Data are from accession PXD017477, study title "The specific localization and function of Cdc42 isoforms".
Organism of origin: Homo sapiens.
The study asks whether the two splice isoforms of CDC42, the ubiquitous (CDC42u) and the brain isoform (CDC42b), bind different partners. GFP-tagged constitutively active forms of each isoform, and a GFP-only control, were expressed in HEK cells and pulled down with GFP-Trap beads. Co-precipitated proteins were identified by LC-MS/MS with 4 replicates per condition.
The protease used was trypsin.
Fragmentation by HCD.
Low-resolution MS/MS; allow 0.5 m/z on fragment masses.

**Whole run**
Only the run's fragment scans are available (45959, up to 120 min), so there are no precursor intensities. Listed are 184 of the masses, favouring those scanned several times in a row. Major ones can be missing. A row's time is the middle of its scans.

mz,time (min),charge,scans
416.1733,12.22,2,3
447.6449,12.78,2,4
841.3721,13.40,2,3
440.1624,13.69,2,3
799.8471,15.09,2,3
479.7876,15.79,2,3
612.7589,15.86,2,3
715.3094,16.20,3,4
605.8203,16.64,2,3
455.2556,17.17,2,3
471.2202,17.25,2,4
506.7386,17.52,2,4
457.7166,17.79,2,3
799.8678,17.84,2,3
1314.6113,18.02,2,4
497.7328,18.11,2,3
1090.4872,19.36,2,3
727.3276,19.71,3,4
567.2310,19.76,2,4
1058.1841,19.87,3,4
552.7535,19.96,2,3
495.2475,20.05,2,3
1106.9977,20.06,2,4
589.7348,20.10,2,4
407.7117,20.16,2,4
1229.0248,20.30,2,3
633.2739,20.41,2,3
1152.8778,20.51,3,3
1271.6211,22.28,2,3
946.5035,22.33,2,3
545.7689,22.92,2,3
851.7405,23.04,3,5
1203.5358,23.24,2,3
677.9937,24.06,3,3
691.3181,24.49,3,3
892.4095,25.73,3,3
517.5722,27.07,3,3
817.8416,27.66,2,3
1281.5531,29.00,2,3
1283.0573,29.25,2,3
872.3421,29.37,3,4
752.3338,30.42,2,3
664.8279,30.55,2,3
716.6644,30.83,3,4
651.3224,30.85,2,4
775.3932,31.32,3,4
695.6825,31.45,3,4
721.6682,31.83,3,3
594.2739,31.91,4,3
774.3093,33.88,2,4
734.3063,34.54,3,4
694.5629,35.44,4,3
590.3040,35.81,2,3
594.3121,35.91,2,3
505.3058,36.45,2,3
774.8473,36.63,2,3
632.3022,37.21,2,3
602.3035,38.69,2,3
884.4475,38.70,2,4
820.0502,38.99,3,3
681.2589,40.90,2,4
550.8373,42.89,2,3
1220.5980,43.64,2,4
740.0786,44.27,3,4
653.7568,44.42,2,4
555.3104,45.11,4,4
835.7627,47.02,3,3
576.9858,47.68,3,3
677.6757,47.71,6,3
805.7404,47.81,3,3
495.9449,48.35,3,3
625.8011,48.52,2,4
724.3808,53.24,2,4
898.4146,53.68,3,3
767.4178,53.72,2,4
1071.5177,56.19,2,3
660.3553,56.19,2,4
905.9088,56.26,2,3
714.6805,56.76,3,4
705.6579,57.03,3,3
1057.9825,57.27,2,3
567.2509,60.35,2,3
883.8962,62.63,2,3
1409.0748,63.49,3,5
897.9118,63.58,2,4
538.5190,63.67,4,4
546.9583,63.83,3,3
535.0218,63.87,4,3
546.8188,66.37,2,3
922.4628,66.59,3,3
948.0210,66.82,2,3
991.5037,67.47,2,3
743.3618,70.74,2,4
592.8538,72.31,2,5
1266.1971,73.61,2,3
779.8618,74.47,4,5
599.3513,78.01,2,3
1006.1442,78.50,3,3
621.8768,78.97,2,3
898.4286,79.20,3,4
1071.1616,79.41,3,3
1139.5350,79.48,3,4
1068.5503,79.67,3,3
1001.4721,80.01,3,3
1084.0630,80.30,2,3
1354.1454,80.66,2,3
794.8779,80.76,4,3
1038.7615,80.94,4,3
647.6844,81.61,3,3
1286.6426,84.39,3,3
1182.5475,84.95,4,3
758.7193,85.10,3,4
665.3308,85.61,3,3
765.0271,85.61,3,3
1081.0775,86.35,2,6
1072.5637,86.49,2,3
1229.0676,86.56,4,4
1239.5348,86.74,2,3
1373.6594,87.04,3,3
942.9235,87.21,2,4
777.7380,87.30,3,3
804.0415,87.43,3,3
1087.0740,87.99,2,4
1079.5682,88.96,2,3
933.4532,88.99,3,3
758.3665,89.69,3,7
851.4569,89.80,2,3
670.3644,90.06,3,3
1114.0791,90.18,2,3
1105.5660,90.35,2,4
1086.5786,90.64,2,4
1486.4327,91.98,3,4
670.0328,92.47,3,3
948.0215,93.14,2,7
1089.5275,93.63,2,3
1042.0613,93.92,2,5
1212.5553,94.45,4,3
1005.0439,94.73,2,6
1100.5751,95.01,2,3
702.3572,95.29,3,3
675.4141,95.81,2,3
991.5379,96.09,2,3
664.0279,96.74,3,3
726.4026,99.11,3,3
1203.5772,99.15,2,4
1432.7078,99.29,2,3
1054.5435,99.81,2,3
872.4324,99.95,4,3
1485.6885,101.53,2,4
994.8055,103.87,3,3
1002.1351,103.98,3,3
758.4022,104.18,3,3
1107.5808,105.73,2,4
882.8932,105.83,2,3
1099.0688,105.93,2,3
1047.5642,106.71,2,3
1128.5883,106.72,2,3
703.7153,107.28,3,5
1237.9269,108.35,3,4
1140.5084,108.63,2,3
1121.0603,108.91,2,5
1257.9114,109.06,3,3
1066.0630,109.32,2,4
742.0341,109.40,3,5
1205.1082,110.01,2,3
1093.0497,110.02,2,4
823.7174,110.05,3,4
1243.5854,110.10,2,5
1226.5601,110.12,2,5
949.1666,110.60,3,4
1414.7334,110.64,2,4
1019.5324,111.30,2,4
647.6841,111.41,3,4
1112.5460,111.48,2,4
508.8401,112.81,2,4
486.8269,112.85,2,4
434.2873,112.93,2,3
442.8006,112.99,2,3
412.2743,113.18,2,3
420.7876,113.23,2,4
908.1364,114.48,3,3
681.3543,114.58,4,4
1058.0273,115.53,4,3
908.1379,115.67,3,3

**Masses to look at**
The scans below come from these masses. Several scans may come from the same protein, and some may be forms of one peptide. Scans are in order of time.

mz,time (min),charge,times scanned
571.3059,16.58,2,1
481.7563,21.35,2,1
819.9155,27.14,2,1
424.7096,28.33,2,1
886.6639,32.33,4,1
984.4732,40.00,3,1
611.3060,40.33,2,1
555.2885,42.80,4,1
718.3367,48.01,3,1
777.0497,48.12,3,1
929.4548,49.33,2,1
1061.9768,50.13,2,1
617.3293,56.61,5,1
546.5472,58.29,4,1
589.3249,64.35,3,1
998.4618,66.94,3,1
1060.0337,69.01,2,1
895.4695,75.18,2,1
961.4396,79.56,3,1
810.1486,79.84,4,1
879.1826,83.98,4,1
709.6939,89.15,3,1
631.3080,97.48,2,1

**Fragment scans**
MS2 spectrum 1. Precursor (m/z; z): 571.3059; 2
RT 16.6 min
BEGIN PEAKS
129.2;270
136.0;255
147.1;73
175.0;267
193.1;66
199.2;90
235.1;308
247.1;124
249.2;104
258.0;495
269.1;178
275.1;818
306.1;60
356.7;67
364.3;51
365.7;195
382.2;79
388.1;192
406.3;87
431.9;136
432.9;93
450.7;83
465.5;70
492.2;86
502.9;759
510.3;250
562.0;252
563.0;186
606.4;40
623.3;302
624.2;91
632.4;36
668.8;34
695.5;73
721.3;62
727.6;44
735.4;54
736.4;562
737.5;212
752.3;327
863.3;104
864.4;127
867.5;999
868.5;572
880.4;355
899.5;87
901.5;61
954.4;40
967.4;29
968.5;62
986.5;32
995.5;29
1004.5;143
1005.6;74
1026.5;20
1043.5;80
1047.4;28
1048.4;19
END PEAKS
Top hit: HHMILPHTR (confidence 98%)
Source protein: FAST kinase domain-containing protein 5, mitochondrial (FASTKD5, Q7L8L6)
Fragment ions: 175.0 -> y1; 247.1 -> a2; 275.1 -> b2; 388.1 -> b3-H2O; 406.3 -> b3; 492.2 -> y4-H2O; 502.9 -> y8²⁺; 510.3 -> y4; 606.4 -> y5-NH3; 623.3 -> y5; 624.2 -> y5+i; 632.4 -> b5; 736.4 -> y6; 737.5 -> y6+i; 867.5 -> y7; 868.5 -> y7+i; 967.4 -> b8; 986.5 -> y8-H2O; 1004.5 -> y8; 1005.6 -> y8+i

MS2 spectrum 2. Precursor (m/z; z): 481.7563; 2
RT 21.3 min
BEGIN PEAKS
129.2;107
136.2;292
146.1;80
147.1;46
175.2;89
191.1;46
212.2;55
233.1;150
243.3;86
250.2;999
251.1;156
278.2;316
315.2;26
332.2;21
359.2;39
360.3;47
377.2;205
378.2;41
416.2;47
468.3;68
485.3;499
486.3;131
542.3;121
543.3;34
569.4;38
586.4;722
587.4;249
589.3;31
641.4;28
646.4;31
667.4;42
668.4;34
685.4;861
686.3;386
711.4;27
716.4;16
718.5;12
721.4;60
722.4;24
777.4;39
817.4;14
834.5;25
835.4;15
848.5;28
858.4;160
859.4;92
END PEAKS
Top hit: NYVTPVNR (confidence 90%)
Source protein: Growth factor receptor-bound protein 2 (GRB2, P62993)
Fragment ions: 136.2 -> imm Y; 175.2 -> y1; 243.3 -> y4²⁺; 250.2 -> a2; 278.2 -> b2; 359.2 -> b3-H2O; 360.3 -> b3-NH3; 377.2 -> b3; 378.2 -> b3+i; 468.3 -> y4-NH3; 485.3 -> y4; 486.3 -> y4+i; 569.4 -> y5-NH3; 586.4 -> y5; 587.4 -> y5+i; 646.4 -> a6; 667.4 -> y6-H2O; 685.4 -> y6; 686.3 -> y6+i; 848.5 -> y7

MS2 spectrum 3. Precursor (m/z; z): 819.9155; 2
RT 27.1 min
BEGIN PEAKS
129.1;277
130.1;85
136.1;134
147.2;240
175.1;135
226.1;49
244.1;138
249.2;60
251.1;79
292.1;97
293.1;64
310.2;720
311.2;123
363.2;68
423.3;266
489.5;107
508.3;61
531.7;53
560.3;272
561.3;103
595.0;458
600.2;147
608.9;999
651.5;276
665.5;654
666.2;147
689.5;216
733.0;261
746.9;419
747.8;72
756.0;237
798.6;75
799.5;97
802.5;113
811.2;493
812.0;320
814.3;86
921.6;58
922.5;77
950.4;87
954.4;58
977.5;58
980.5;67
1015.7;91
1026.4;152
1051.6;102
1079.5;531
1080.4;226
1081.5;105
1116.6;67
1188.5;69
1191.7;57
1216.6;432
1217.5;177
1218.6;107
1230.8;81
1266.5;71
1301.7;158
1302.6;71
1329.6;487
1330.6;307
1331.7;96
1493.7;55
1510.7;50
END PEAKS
Top hit: SSSFNTGRIEHLYK (confidence 99%)
Source protein: GDP-mannose 4,6 dehydratase (GMDS, O60547)
Fragment ions: 129.1 -> y1-H2O; 136.1 -> imm Y; 147.2 -> y1 or a2; 175.1 -> b2; 244.1 -> b3-H2O; 292.1 -> y2-H2O; 310.2 -> y2; 423.3 -> y3; 508.3 -> y8²⁺; 560.3 -> y4; 561.3 -> y4+i; 608.9 -> b11²⁺; 665.5 -> b12²⁺; 689.5 -> y5 or y11²⁺; 733.0 -> y12²⁺; 746.9 -> b13²⁺; 802.5 -> y6; 811.2 -> prec-H2O²⁺; 922.5 -> a9; 950.4 -> b9; 1015.7 -> y8; 1079.5 -> b10; 1080.4 -> b10+i; 1116.6 -> y9; 1188.5 -> a11; 1216.6 -> b11; 1217.5 -> b11+i; 1230.8 -> y10; 1329.6 -> b12; 1330.6 -> b12+i

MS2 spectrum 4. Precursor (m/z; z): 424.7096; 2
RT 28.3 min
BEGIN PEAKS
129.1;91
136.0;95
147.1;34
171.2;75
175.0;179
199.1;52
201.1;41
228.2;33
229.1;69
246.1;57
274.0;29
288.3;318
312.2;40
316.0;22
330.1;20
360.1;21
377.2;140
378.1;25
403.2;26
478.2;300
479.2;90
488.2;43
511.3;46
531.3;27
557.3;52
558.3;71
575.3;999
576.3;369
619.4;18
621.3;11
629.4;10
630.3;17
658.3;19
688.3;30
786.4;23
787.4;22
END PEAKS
Top hit: GCIPTMAR (confidence 90%)
Source protein: Mitochondrial 2-oxoglutarate/malate carrier protein (SLC25A11, Q02978)
Fragment ions: 175.0 -> y1; 228.2 -> y2-H2O; 229.1 -> y2-NH3; 274.0 -> b3; 288.3 -> y5²⁺; 360.1 -> y3-NH3; 377.2 -> y3; 378.1 -> y3+i; 478.2 -> y4; 479.2 -> y4+i; 557.3 -> y5-H2O; 558.3 -> y5-NH3; 575.3 -> y5; 576.3 -> y5+i; 688.3 -> y6

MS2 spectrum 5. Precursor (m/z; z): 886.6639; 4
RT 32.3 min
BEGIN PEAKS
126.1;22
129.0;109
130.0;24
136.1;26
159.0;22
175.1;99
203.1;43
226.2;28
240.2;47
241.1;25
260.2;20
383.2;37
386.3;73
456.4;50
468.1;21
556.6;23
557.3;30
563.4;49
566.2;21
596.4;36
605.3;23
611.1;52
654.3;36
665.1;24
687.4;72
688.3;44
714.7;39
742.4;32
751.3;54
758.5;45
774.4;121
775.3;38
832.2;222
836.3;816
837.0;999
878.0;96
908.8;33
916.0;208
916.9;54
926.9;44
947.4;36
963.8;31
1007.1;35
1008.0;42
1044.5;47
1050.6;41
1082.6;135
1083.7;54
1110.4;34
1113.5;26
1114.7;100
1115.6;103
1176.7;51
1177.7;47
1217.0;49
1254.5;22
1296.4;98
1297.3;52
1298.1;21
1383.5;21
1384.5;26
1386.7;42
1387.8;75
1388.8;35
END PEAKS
Top hit: MAPPQNQWPNYEEKPHMHTDSNHSSIAIQR (confidence 90%)
Source protein: Afadin (AFDN, P55196)
Fragment ions: 136.1 -> imm Y; 159.0 -> imm W; 175.1 -> y1; 203.1 -> b2; 456.4 -> y8²⁺; 687.4 -> y6; 774.4 -> y7; 775.3 -> y7+i; 832.2 -> y21³⁺; 916.0 -> y16²⁺; 1044.5 -> y18²⁺; 1050.6 -> b9; 1082.6 -> y27³⁺; 1114.7 -> y28³⁺; 1296.4 -> y22²⁺

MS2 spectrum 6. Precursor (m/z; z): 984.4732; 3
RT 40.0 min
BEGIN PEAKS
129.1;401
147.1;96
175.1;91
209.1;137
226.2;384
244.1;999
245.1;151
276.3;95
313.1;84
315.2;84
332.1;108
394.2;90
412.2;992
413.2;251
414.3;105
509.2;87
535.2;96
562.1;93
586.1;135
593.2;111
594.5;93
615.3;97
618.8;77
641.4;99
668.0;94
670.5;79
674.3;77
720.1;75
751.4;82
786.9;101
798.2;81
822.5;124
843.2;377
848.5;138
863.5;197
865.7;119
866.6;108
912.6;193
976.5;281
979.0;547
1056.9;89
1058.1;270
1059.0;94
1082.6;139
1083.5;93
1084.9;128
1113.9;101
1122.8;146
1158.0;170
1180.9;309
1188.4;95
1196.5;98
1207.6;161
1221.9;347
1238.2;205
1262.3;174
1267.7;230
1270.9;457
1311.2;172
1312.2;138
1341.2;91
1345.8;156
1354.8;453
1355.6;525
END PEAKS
Top hit: DKSFDDEESVDGNRPSSAASAFKVPAPK (confidence 90%)
Source protein: CLIP-associating protein 2 (CLASP2, O75122)
Fragment ions: 129.1 -> y1-H2O; 147.1 -> y1; 226.2 -> y2-H2O or b2-H2O; 244.1 -> y2 or b2; 313.1 -> b3-H2O; 315.2 -> y3; 394.2 -> y4-H2O or y7²⁺; 412.2 -> y4; 413.2 -> y4+i; 593.2 -> b5; 670.5 -> y14-H2O²⁺; 720.1 -> b13²⁺; 798.2 -> b14²⁺; 843.2 -> y17²⁺; 1058.1 -> y21²⁺; 1122.8 -> y22²⁺; 1270.9 -> b24²⁺; 1311.2 -> y25²⁺; 1345.8 -> b26-H2O²⁺ or y26-H2O²⁺; 1354.8 -> y26²⁺ or b26²⁺

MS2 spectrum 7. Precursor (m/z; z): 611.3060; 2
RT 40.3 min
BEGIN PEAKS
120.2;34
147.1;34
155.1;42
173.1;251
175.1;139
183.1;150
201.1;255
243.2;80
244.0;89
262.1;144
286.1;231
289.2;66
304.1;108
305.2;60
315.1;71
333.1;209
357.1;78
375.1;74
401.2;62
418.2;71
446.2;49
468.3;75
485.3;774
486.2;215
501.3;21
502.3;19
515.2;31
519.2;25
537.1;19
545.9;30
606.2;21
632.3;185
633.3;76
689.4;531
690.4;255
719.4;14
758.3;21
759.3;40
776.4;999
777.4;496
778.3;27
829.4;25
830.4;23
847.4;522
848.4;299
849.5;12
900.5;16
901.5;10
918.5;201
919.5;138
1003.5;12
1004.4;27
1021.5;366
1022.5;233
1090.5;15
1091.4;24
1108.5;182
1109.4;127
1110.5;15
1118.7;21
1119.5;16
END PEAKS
Top hit: no reliable match

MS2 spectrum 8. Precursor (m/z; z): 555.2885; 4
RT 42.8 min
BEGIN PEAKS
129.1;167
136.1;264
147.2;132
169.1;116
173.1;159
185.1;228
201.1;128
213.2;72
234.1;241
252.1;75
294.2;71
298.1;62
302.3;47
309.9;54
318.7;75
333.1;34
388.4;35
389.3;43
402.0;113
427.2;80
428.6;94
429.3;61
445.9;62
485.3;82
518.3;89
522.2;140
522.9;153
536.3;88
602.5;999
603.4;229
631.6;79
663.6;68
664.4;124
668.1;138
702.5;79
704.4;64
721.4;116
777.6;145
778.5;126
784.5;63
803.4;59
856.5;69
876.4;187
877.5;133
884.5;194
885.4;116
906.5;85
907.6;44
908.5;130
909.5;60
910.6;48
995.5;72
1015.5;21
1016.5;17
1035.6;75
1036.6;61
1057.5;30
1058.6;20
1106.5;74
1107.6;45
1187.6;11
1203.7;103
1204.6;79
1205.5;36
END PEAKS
Top hit: FSTRDYIMEPSIFNTLKR (confidence 30%)
Source protein: Negative elongation factor C/D (NELFCD, Q8IXH7), if the peptide is right
Fragment ions: 136.1 -> imm Y; 602.5 -> y10²⁺; 631.6 -> y5; 664.4 -> b11²⁺

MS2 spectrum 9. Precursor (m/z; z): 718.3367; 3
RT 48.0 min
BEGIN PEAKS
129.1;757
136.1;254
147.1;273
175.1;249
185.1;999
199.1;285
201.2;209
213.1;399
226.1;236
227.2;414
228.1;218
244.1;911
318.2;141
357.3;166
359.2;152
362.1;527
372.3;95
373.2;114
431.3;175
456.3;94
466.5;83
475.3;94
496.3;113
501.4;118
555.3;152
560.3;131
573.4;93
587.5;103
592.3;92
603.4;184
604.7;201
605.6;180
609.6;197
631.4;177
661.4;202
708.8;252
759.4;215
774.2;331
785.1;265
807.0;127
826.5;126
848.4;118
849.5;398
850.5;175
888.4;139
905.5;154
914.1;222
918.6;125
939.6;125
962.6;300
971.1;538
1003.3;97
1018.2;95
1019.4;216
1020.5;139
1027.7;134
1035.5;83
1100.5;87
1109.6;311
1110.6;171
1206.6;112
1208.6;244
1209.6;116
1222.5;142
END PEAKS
Top hit: VLNEECDQNWYKAELNGK (confidence 90%)
Source protein: Growth factor receptor-bound protein 2 (GRB2, P62993)
Fragment ions: 129.1 -> y1-H2O; 136.1 -> imm Y; 147.1 -> y1; 185.1 -> a2; 213.1 -> b2; 318.2 -> y3; 431.3 -> y4; 456.3 -> b4; 560.3 -> y5; 631.4 -> y6; 759.4 -> y7; 785.1 -> y13²⁺; 849.5 -> y14²⁺; 914.1 -> y15²⁺; 918.6 -> b15²⁺; 971.1 -> y16²⁺; 1027.7 -> y17²⁺; 1222.5 -> y10

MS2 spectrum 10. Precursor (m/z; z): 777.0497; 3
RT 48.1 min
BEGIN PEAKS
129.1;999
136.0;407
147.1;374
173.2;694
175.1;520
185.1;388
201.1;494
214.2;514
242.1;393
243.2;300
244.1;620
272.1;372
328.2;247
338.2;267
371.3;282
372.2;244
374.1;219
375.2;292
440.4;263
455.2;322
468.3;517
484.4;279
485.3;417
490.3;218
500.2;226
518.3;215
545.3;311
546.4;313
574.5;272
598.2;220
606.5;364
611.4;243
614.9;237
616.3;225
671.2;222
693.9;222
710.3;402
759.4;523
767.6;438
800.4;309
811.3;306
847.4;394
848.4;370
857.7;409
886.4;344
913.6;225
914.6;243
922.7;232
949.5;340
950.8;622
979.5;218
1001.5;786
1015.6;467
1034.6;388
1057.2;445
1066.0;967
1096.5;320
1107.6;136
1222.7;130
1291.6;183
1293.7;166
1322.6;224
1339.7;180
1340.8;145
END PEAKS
Top hit: QLLMELGQNNDSEIEENKPK (confidence 90%)
Source protein: Inositol hexakisphosphate and diphosphoinositol-pentakisphosphate kinase 2 (PPIP5K2, O43314)
Fragment ions: 129.1 -> y1-H2O; 147.1 -> y1; 214.2 -> a2; 242.1 -> b2; 244.1 -> y2; 338.2 -> b3-NH3; 468.3 -> y4-H2O or b4-H2O; 598.2 -> b5-NH3 or y5-NH3; 710.3 -> b6-H2O; 922.7 -> y16²⁺ or b16²⁺

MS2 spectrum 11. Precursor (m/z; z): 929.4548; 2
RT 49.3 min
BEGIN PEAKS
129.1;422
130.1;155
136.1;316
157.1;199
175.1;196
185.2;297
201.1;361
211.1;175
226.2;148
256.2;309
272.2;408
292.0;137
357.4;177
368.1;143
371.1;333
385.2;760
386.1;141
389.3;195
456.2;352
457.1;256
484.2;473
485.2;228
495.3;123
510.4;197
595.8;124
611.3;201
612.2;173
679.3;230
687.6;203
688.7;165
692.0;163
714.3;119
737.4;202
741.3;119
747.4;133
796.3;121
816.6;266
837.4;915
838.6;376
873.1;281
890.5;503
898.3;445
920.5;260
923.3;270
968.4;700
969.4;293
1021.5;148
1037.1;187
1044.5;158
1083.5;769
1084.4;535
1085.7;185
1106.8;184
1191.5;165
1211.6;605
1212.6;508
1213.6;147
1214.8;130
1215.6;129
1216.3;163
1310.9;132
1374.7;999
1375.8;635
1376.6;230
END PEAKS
Top hit: LAAEVYKDMPETSFTR (confidence 99%)
Source protein: Afadin (AFDN, P55196)
Fragment ions: 136.1 -> imm Y; 157.1 -> a2 or y1-H2O; 175.1 -> y1; 185.2 -> b2; 256.2 -> b3; 385.2 -> b4; 386.1 -> b4+i; 484.2 -> b5; 510.4 -> y4; 611.3 -> y5; 737.4 -> y12²⁺; 747.4 -> a7; 837.4 -> y7; 838.6 -> y7+i; 873.1 -> y15²⁺; 890.5 -> b8; 920.5 -> prec-H2O²⁺; 968.4 -> y8; 969.4 -> y8+i; 1021.5 -> b9; 1083.5 -> y9; 1084.4 -> y9+i; 1211.6 -> y10; 1212.6 -> y10+i; 1374.7 -> y11; 1375.8 -> y11+i

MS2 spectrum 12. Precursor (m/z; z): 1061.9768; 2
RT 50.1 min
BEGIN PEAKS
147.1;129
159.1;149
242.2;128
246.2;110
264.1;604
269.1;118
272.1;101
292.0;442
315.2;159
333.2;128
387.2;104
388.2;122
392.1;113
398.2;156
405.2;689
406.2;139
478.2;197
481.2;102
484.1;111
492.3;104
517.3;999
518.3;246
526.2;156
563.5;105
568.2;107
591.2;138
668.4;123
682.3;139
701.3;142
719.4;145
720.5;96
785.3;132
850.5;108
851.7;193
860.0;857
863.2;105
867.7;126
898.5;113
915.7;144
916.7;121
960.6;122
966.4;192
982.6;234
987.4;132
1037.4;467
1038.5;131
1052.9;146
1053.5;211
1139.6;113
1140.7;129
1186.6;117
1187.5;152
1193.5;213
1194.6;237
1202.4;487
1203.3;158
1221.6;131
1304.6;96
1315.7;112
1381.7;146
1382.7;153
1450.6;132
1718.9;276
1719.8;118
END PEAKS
Top hit: QYLPGNEQGVACSGSDPSWK (confidence 90%)
Source protein: Probable cytosolic iron-sulfur protein assembly protein CIAO1 (CIAO1, O76071)
Fragment ions: 147.1 -> y1; 159.1 -> imm W; 264.1 -> a2; 292.0 -> b2; 315.2 -> y2-H2O; 333.2 -> y2; 387.2 -> b3-H2O; 388.2 -> b3-NH3; 405.2 -> b3; 406.2 -> b3+i; 517.3 -> y4; 518.3 -> y4+i; 701.3 -> y6-H2O; 719.4 -> y6; 785.3 -> b7-NH3; 860.0 -> y17²⁺; 863.2 -> y8; 966.4 -> y9; 987.4 -> b9; 1037.4 -> y10; 1038.5 -> y10+i; 1052.9 -> prec-H2O²⁺; 1139.6 -> b11-H2O; 1193.5 -> y12; 1304.6 -> y13-NH3; 1450.6 -> y14

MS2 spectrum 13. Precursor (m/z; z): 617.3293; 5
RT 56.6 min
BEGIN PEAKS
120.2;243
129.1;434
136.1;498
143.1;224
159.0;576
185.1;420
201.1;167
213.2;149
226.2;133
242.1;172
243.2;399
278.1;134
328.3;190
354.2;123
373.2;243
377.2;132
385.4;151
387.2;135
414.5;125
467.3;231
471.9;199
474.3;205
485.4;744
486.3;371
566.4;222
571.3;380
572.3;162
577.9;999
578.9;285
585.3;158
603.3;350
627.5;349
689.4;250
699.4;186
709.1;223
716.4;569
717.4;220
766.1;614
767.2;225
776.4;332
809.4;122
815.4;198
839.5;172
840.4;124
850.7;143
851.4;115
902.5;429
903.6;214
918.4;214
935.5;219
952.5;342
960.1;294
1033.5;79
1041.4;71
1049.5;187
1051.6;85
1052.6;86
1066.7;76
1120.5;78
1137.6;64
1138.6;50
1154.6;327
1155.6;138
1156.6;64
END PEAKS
Top hit: GEWIKPGAIVIDCGINYVPDDKKPNGRK (confidence 90%)
Source protein: C-1-tetrahydrofolate synthase, cytoplasmic (MTHFD1, P11586)
Fragment ions: 129.1 -> y1-H2O; 136.1 -> imm Y; 373.2 -> b3; 414.5 -> y7²⁺; 471.9 -> y8²⁺; 474.3 -> y4; 571.3 -> y5; 572.3 -> y5+i; 577.9 -> y10²⁺; 627.5 -> y11²⁺; 699.4 -> y6; 709.1 -> y12²⁺; 766.1 -> y13²⁺; 809.4 -> y7-H2O; 839.5 -> b8; 902.5 -> y16²⁺; 935.5 -> b9-NH3; 952.5 -> b9; 960.1 -> y17²⁺; 1033.5 -> b10-H2O; 1051.6 -> b10; 1120.5 -> b21-NH3²⁺; 1137.6 -> y10-NH3; 1138.6 -> y10-NH3+i; 1154.6 -> y10; 1155.6 -> y10+i

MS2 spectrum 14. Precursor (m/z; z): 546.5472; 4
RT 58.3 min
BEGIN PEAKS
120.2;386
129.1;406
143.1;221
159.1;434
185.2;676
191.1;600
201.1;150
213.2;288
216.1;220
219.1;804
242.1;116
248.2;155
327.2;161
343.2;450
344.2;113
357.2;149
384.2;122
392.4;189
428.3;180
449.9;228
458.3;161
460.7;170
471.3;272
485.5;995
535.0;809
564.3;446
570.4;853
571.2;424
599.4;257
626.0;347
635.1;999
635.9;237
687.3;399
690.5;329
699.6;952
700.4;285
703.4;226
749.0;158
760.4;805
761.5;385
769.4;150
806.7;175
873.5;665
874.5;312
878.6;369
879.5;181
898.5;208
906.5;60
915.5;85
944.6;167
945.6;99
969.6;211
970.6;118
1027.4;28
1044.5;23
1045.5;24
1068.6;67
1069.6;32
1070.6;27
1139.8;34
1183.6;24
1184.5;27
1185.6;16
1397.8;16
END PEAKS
Top hit: VLNTGSDVEEAVADALKKPAR (confidence 99%)
Source protein: CLIP-associating protein 2 (CLASP2, O75122)
Fragment ions: 185.2 -> a2; 213.2 -> b2; 327.2 -> b3; 343.2 -> y3; 357.2 -> y10³⁺ or y6²⁺; 392.4 -> y7²⁺; 428.3 -> b4; 449.9 -> y8²⁺; 458.3 -> b9²⁺; 471.3 -> y4; 485.5 -> y9²⁺ or b5; 535.0 -> y10²⁺; 570.4 -> y11²⁺; 599.4 -> y5; 635.1 -> y12²⁺; 687.3 -> b7; 699.6 -> y13²⁺; 749.0 -> y14²⁺; 769.4 -> b8-NH3; 806.7 -> y15²⁺; 878.6 -> y17²⁺; 898.5 -> y8 or b9-NH3; 915.5 -> b9; 969.6 -> y9; 970.6 -> y9+i; 1027.4 -> b10-NH3; 1044.5 -> b10; 1068.6 -> y10; 1069.6 -> y10+i; 1139.8 -> y11; 1397.8 -> y13

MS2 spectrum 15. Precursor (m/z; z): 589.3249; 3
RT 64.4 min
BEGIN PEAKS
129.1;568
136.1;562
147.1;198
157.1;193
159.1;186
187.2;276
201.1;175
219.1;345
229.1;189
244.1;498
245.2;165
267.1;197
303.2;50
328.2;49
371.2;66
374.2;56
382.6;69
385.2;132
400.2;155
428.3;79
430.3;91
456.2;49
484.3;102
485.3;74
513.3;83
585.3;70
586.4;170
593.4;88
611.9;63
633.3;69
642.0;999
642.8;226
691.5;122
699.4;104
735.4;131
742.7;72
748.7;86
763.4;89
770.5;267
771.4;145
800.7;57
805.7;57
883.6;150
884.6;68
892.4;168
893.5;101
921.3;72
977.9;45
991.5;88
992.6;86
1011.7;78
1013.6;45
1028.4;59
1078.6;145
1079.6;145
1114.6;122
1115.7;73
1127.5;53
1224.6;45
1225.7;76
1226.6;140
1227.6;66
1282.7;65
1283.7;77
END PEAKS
Top hit: GVLDVPACQIAIRPEGK (confidence 90%)
Source protein: 1-phosphatidylinositol 4,5-bisphosphate phosphodiesterase gamma-1 (PLCG1, P19174)
Fragment ions: 129.1 -> a2 or y1-H2O; 147.1 -> y1; 157.1 -> b2; 187.2 -> y2-NH3; 385.2 -> b4; 428.3 -> y12³⁺; 430.3 -> y4; 484.3 -> b5; 586.4 -> y5; 593.4 -> y11²⁺; 642.0 -> y12²⁺; 691.5 -> y13²⁺; 699.4 -> y6; 770.5 -> y7; 771.4 -> y7+i; 805.7 -> y15²⁺; 883.6 -> y8; 884.6 -> y8+i; 1011.7 -> y9; 1114.6 -> y10; 1115.7 -> y10+i; 1282.7 -> y12

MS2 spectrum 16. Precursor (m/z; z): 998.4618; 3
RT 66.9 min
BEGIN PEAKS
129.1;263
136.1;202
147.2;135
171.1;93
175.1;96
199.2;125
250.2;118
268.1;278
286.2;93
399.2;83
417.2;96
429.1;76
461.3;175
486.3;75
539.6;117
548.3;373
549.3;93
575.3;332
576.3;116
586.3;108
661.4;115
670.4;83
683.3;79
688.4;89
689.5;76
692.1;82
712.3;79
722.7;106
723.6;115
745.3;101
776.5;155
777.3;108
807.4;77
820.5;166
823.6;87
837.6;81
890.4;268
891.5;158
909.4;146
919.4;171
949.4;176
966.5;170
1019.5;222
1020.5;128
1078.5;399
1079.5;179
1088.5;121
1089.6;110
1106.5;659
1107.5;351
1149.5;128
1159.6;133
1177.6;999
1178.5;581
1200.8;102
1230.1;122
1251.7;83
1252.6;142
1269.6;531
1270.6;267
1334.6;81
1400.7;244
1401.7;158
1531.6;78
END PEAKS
Top hit: KLAEGSAYEEVPTSMMYSENDISNSIK (confidence 99%)
Source protein: 1-phosphatidylinositol 4,5-bisphosphate phosphodiesterase gamma-1 (PLCG1, P19174)
Fragment ions: 129.1 -> y1-H2O; 136.1 -> imm Y; 147.2 -> y1; 250.2 -> b5²⁺; 461.3 -> y4; 539.6 -> b10²⁺; 548.3 -> y5; 549.3 -> y5+i; 586.3 -> b6; 661.4 -> y6; 688.4 -> b13²⁺; 776.5 -> y7; 820.5 -> b8; 890.4 -> y8; 891.5 -> y8+i; 909.4 -> y16²⁺; 949.4 -> b9 or y17-H2O²⁺; 1019.5 -> y9; 1020.5 -> y9+i; 1078.5 -> b10; 1079.5 -> b10+i; 1088.5 -> y10-H2O; 1106.5 -> y10; 1107.5 -> y10+i; 1149.5 -> a11; 1159.6 -> b11-H2O; 1177.6 -> b11; 1178.5 -> b11+i; 1252.6 -> y11-NH3; 1269.6 -> y11; 1270.6 -> y11+i; 1400.7 -> y12; 1401.7 -> y12+i; 1531.6 -> y13

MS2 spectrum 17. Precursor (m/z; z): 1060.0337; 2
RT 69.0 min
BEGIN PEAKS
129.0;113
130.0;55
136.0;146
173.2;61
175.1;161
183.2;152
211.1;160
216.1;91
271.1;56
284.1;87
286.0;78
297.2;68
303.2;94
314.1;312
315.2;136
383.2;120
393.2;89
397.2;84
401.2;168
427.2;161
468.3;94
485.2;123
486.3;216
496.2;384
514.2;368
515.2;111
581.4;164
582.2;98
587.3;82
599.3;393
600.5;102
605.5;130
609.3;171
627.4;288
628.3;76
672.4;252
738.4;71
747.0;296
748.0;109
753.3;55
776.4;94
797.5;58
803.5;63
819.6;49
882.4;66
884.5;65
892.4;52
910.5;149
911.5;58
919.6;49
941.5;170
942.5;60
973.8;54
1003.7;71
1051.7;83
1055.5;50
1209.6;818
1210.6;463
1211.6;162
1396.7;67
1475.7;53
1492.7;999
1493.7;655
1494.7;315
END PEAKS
Top hit: LPLCSLPGEPGNGPDQQLQR (confidence 90%)
Source protein: Ataxin-7-like protein 3B (ATXN7L3B, Q96GX2)
Fragment ions: 175.1 -> y1; 183.2 -> a2; 211.1 -> b2; 286.0 -> y2-NH3; 303.2 -> y2; 427.2 -> b4; 486.3 -> a5; 496.2 -> b5-H2O; 514.2 -> b5; 515.2 -> b5+i; 599.3 -> a6; 605.5 -> y11²⁺; 609.3 -> b6-H2O; 627.4 -> b6; 628.3 -> b6+i; 672.4 -> y5; 747.0 -> y14²⁺; 803.5 -> y15²⁺; 882.4 -> a9; 884.5 -> y7; 892.4 -> b9-H2O; 910.5 -> b9; 911.5 -> b9+i; 941.5 -> y8; 942.5 -> y8+i; 1003.7 -> y19²⁺; 1055.5 -> y9; 1209.6 -> y11; 1210.6 -> y11+i; 1475.7 -> y14-NH3; 1492.7 -> y14; 1493.7 -> y14+i

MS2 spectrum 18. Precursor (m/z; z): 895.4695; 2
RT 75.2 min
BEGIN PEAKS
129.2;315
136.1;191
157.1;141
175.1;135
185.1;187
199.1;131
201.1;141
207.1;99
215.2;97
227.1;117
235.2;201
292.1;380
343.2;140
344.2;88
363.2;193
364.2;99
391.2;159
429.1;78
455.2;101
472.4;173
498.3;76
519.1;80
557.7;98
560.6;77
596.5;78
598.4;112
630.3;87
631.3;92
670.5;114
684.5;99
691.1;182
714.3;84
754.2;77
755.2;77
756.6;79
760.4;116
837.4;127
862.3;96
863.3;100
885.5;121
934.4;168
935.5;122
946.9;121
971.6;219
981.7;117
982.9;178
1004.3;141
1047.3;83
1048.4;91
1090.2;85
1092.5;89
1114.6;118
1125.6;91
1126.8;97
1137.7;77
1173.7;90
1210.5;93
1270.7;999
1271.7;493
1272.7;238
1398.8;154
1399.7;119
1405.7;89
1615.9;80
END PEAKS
Top hit: SFGVQPCVSTVLVEPAR isolated at M+1 (confidence 90%)
Source protein: F-box only protein 30 (FBXO30, Q8TB52)
Fragment ions: 157.1 -> y1-H2O; 175.1 -> y1; 207.1 -> a2; 235.2 -> b2; 292.1 -> b3; 343.2 -> y3; 363.2 -> a4; 391.2 -> b4; 455.2 -> y4-NH3; 472.4 -> y4; 519.1 -> b5; 598.4 -> b6-H2O; 684.5 -> y6; 971.6 -> y9; 1173.7 -> y11; 1270.7 -> y12; 1271.7 -> y12+i; 1398.8 -> y13; 1399.7 -> y13+i

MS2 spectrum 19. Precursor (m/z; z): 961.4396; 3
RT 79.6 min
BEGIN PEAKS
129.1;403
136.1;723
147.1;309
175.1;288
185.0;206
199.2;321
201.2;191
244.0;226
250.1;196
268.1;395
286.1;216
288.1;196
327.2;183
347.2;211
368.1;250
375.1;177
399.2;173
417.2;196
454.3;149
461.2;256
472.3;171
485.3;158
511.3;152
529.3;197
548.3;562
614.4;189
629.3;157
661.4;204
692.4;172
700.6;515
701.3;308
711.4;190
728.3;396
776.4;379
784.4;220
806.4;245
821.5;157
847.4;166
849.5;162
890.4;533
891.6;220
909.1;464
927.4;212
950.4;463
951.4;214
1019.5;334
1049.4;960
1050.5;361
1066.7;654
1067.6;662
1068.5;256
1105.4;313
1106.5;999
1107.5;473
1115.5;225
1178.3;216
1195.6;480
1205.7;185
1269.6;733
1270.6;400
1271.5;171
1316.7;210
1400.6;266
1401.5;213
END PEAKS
Top hit: LAEGSAYEEVPTSM(+15.99)MYSENDISNSIK isolated at M+1 (confidence 70%); or LAEGSAYEEVPTSMM(+15.99)YSENDISNSIK isolated at M+1 (confidence 20%)
Positional isomers that this scan does not fully resolve.
Source protein: 1-phosphatidylinositol 4,5-bisphosphate phosphodiesterase gamma-1 (PLCG1, P19174)
Fragment ions, taking the likeliest candidate: 129.1 -> y1-H2O; 136.1 -> imm Y; 147.1 -> y1; 185.0 -> b2; 286.1 -> a3; 347.2 -> y3; 461.2 -> y4; 511.3 -> b6-H2O; 529.3 -> b6; 548.3 -> y5; 661.4 -> y6; 692.4 -> b7; 776.4 -> y7; 890.4 -> y8; 891.6 -> y8+i; 950.4 -> b9; 951.4 -> b9+i; 1019.5 -> y9; 1049.4 -> b10; 1050.5 -> b10+i; 1106.5 -> y10; 1107.5 -> y10+i; 1269.6 -> y11; 1270.6 -> y11+i; 1400.6 -> y12; 1401.5 -> y12+i

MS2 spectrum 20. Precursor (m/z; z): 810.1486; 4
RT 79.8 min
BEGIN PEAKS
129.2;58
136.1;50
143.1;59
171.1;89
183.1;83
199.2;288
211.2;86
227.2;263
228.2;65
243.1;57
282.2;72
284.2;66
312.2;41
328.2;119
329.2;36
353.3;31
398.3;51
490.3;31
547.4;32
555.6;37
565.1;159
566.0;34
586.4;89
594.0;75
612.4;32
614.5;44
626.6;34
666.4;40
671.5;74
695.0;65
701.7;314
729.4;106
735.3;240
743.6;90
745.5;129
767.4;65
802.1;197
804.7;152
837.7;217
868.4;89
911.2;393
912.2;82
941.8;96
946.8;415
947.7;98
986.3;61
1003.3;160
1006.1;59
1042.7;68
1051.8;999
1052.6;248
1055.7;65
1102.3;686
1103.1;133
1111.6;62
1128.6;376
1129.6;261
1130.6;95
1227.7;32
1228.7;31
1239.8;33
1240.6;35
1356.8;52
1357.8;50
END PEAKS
Top hit: LGLNQCMSGIINHEAYHEVPYTTSFTLAK (confidence 90%)
Source protein: Serine/threonine-protein kinase Nek9 (NEK9, Q8TD19)
Fragment ions: 129.2 -> y1-H2O; 136.1 -> imm Y; 143.1 -> a2; 171.1 -> b2; 284.2 -> b3; 398.3 -> b4; 565.1 -> y10²⁺; 612.4 -> b6-NH3; 614.5 -> y11²⁺; 666.4 -> y6; 767.4 -> y7; 868.4 -> y8; 941.8 -> b17²⁺ or y25-H2O³⁺; 1006.1 -> b18²⁺; 1055.7 -> b19²⁺; 1102.3 -> y19-H2O²⁺; 1128.6 -> y10; 1129.6 -> y10+i; 1239.8 -> y22²⁺

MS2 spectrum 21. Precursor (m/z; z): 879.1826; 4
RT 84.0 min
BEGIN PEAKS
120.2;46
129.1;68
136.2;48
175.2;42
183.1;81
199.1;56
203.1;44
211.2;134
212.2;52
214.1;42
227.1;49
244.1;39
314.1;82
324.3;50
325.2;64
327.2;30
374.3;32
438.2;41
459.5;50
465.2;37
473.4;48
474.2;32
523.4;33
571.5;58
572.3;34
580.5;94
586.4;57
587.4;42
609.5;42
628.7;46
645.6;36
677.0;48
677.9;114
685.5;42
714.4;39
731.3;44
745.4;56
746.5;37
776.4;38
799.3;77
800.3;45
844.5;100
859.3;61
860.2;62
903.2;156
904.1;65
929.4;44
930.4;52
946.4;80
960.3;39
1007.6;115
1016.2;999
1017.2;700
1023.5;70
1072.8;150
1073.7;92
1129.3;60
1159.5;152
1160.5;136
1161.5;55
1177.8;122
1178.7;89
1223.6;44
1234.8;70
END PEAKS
Top hit: DSENKGPAFVNPLIPESPEEEELFRQGELNK isolated at M+1 (confidence 65%); or DSENKGPAFVN(+0.98)PLIPESPEEEELFRQGELNK (confidence 10%); or DSEN(+0.98)KGPAFVNPLIPESPEEEELFRQGELNK (confidence 5%)
Source protein: Acyl-coenzyme A thioesterase 9, mitochondrial (ACOT9, Q9Y305), if the peptide is right
Fragment ions, taking the likeliest candidate: 120.2 -> imm F; 129.1 -> y1-H2O; 175.2 -> a2; 203.1 -> b2; 244.1 -> y2-NH3; 314.1 -> b3-H2O; 374.3 -> y3; 523.4 -> b10²⁺; 580.5 -> b11²⁺; 677.9 -> y17³⁺; 685.5 -> b13²⁺; 799.3 -> b8; 800.3 -> b8+i; 844.5 -> y7; 903.2 -> y15²⁺; 946.4 -> b9; 1016.2 -> y17²⁺; 1072.8 -> y18²⁺; 1129.3 -> y19²⁺; 1159.5 -> b11; 1160.5 -> b11+i; 1177.8 -> y20²⁺; 1234.8 -> y21²⁺

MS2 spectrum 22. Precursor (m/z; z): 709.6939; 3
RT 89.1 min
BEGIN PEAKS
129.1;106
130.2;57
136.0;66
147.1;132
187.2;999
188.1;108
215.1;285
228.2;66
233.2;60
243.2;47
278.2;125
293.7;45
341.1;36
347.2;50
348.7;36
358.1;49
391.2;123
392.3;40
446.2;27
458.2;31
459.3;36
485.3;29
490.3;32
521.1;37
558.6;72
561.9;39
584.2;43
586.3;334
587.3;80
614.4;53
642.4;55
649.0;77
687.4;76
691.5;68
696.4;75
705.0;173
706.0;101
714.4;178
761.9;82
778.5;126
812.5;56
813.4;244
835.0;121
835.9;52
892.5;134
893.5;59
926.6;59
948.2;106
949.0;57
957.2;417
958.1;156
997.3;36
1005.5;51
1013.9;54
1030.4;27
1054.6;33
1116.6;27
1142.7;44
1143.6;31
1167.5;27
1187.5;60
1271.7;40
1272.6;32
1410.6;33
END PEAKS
Top hit: TLEDIFHEHMQELILMK (confidence 99%)
Source protein: F-box only protein 31 (FBXO31, Q5XUX0)
Fragment ions: 129.1 -> y1-H2O; 147.1 -> y1; 187.2 -> a2; 215.1 -> b2; 278.2 -> y2; 391.2 -> y3; 392.3 -> y3+i; 459.3 -> b4; 561.9 -> b9²⁺; 705.0 -> y11²⁺; 778.5 -> y12²⁺; 812.5 -> b13²⁺; 835.0 -> y13²⁺; 892.5 -> y14²⁺; 948.2 -> y15-H2O²⁺; 957.2 -> y15²⁺; 1005.5 -> y8; 1142.7 -> y9; 1143.6 -> y9+i; 1271.7 -> y10; 1272.6 -> y10+i

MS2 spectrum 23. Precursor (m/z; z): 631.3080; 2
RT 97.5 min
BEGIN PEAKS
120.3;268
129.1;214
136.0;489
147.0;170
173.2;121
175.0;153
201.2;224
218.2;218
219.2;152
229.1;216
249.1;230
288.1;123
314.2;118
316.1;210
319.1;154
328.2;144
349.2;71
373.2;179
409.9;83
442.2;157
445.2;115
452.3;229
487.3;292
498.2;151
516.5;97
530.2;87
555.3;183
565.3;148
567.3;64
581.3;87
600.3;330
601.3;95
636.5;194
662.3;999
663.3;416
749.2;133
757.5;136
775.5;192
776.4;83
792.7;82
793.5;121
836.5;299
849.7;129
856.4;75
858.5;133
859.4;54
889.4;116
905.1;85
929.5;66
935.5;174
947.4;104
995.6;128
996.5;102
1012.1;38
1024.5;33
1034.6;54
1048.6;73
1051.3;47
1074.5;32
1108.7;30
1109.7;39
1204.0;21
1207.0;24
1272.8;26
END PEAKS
Top hit: [-17.0265]-QGFGNLPICMAK (confidence 90%)
Source protein: C-1-tetrahydrofolate synthase, cytoplasmic (MTHFD1, P11586) (or a close relative)
Fragment ions: 120.3 -> imm F; 129.1 -> y1-H2O; 147.0 -> y1; 201.2 -> y2-NH3; 218.2 -> y2; 288.1 -> a3; 316.1 -> b3; 349.2 -> y3; 373.2 -> b4; 445.2 -> y8²⁺; 452.3 -> y4; 487.3 -> b5; 565.3 -> y5; 600.3 -> b6; 601.3 -> b6+i; 662.3 -> y6; 663.3 -> y6+i; 775.5 -> y7; 776.4 -> y7+i; 793.5 -> b8-NH3; 889.4 -> y8; 929.5 -> y9-NH3

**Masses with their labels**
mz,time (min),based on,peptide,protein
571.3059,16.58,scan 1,HHMILPHTR,FASTKD5
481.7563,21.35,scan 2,NYVTPVNR,GRB2
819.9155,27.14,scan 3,SSSFNTGRIEHLYK,GMDS
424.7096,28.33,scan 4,GCIPTMAR,SLC25A11
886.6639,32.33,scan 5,MAPPQNQWPNYEEKPHMHTDSNHSSIAIQR,AFDN
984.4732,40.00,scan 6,DKSFDDEESVDGNRPSSAASAFKVPAPK,CLASP2
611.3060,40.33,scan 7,unlabelled,-
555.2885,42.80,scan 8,FSTRDYIMEPSIFNTLKR (only a guess),"NELFCD, if the peptide is right"
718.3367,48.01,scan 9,VLNEECDQNWYKAELNGK,GRB2
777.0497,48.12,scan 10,QLLMELGQNNDSEIEENKPK,PPIP5K2
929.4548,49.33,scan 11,LAAEVYKDMPETSFTR,AFDN
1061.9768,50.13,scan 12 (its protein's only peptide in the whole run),QYLPGNEQGVACSGSDPSWK,CIAO1 (rests on one peptide)
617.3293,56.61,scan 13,GEWIKPGAIVIDCGINYVPDDKKPNGRK,MTHFD1
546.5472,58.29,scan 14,VLNTGSDVEEAVADALKKPAR,CLASP2
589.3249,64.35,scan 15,GVLDVPACQIAIRPEGK,PLCG1
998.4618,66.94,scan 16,KLAEGSAYEEVPTSMMYSENDISNSIK,PLCG1
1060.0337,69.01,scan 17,LPLCSLPGEPGNGPDQQLQR,ATXN7L3B
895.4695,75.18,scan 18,SFGVQPCVSTVLVEPAR isolated at M+1,FBXO30
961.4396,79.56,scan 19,LAEGSAYEEVPTSM(+15.99)MYSENDISNSIK isolated at M+1 (site uncertain),PLCG1
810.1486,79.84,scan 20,LGLNQCMSGIINHEAYHEVPYTTSFTLAK,NEK9
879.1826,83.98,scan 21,DSENKGPAFVNPLIPESPEEEELFRQGELNK isolated at M+1 (uncertain),"ACOT9, if the peptide is right"
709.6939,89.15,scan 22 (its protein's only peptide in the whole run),TLEDIFHEHMQELILMK,FBXO31 (rests on one peptide)
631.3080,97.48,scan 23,[-17.0265]-QGFGNLPICMAK,MTHFD1 (or a close relative)

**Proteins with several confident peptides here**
- Scans 2 and 9: 2 peptides of Growth factor receptor-bound protein 2 (GRB2, P62993). These scans cover residues 27-44 and 208-215 of its 217 residues.
- Scans 5 and 11: 2 peptides of Afadin (AFDN, P55196). These scans cover residues 198-213 and 1242-1271 of its 1824 residues.
- Scans 6 and 14: 2 peptides of CLIP-associating protein 2 (CLASP2, O75122). These scans cover residues 6-33 and 591-611 of its 1294 residues.
- Scans 13 and 23: 2 peptides of C-1-tetrahydrofolate synthase, cytoplasmic (MTHFD1, P11586). These scans cover residues 224-251 and 855-866 of its 935 residues. 1 of the peptides could also come from a close relative.
- Scans 15, 16 and 19: 3 peptides of 1-phosphatidylinositol 4,5-bisphosphate phosphodiesterase gamma-1 (PLCG1, P19174). These scans cover residues 465-491 and 874-890 of its 1290 residues.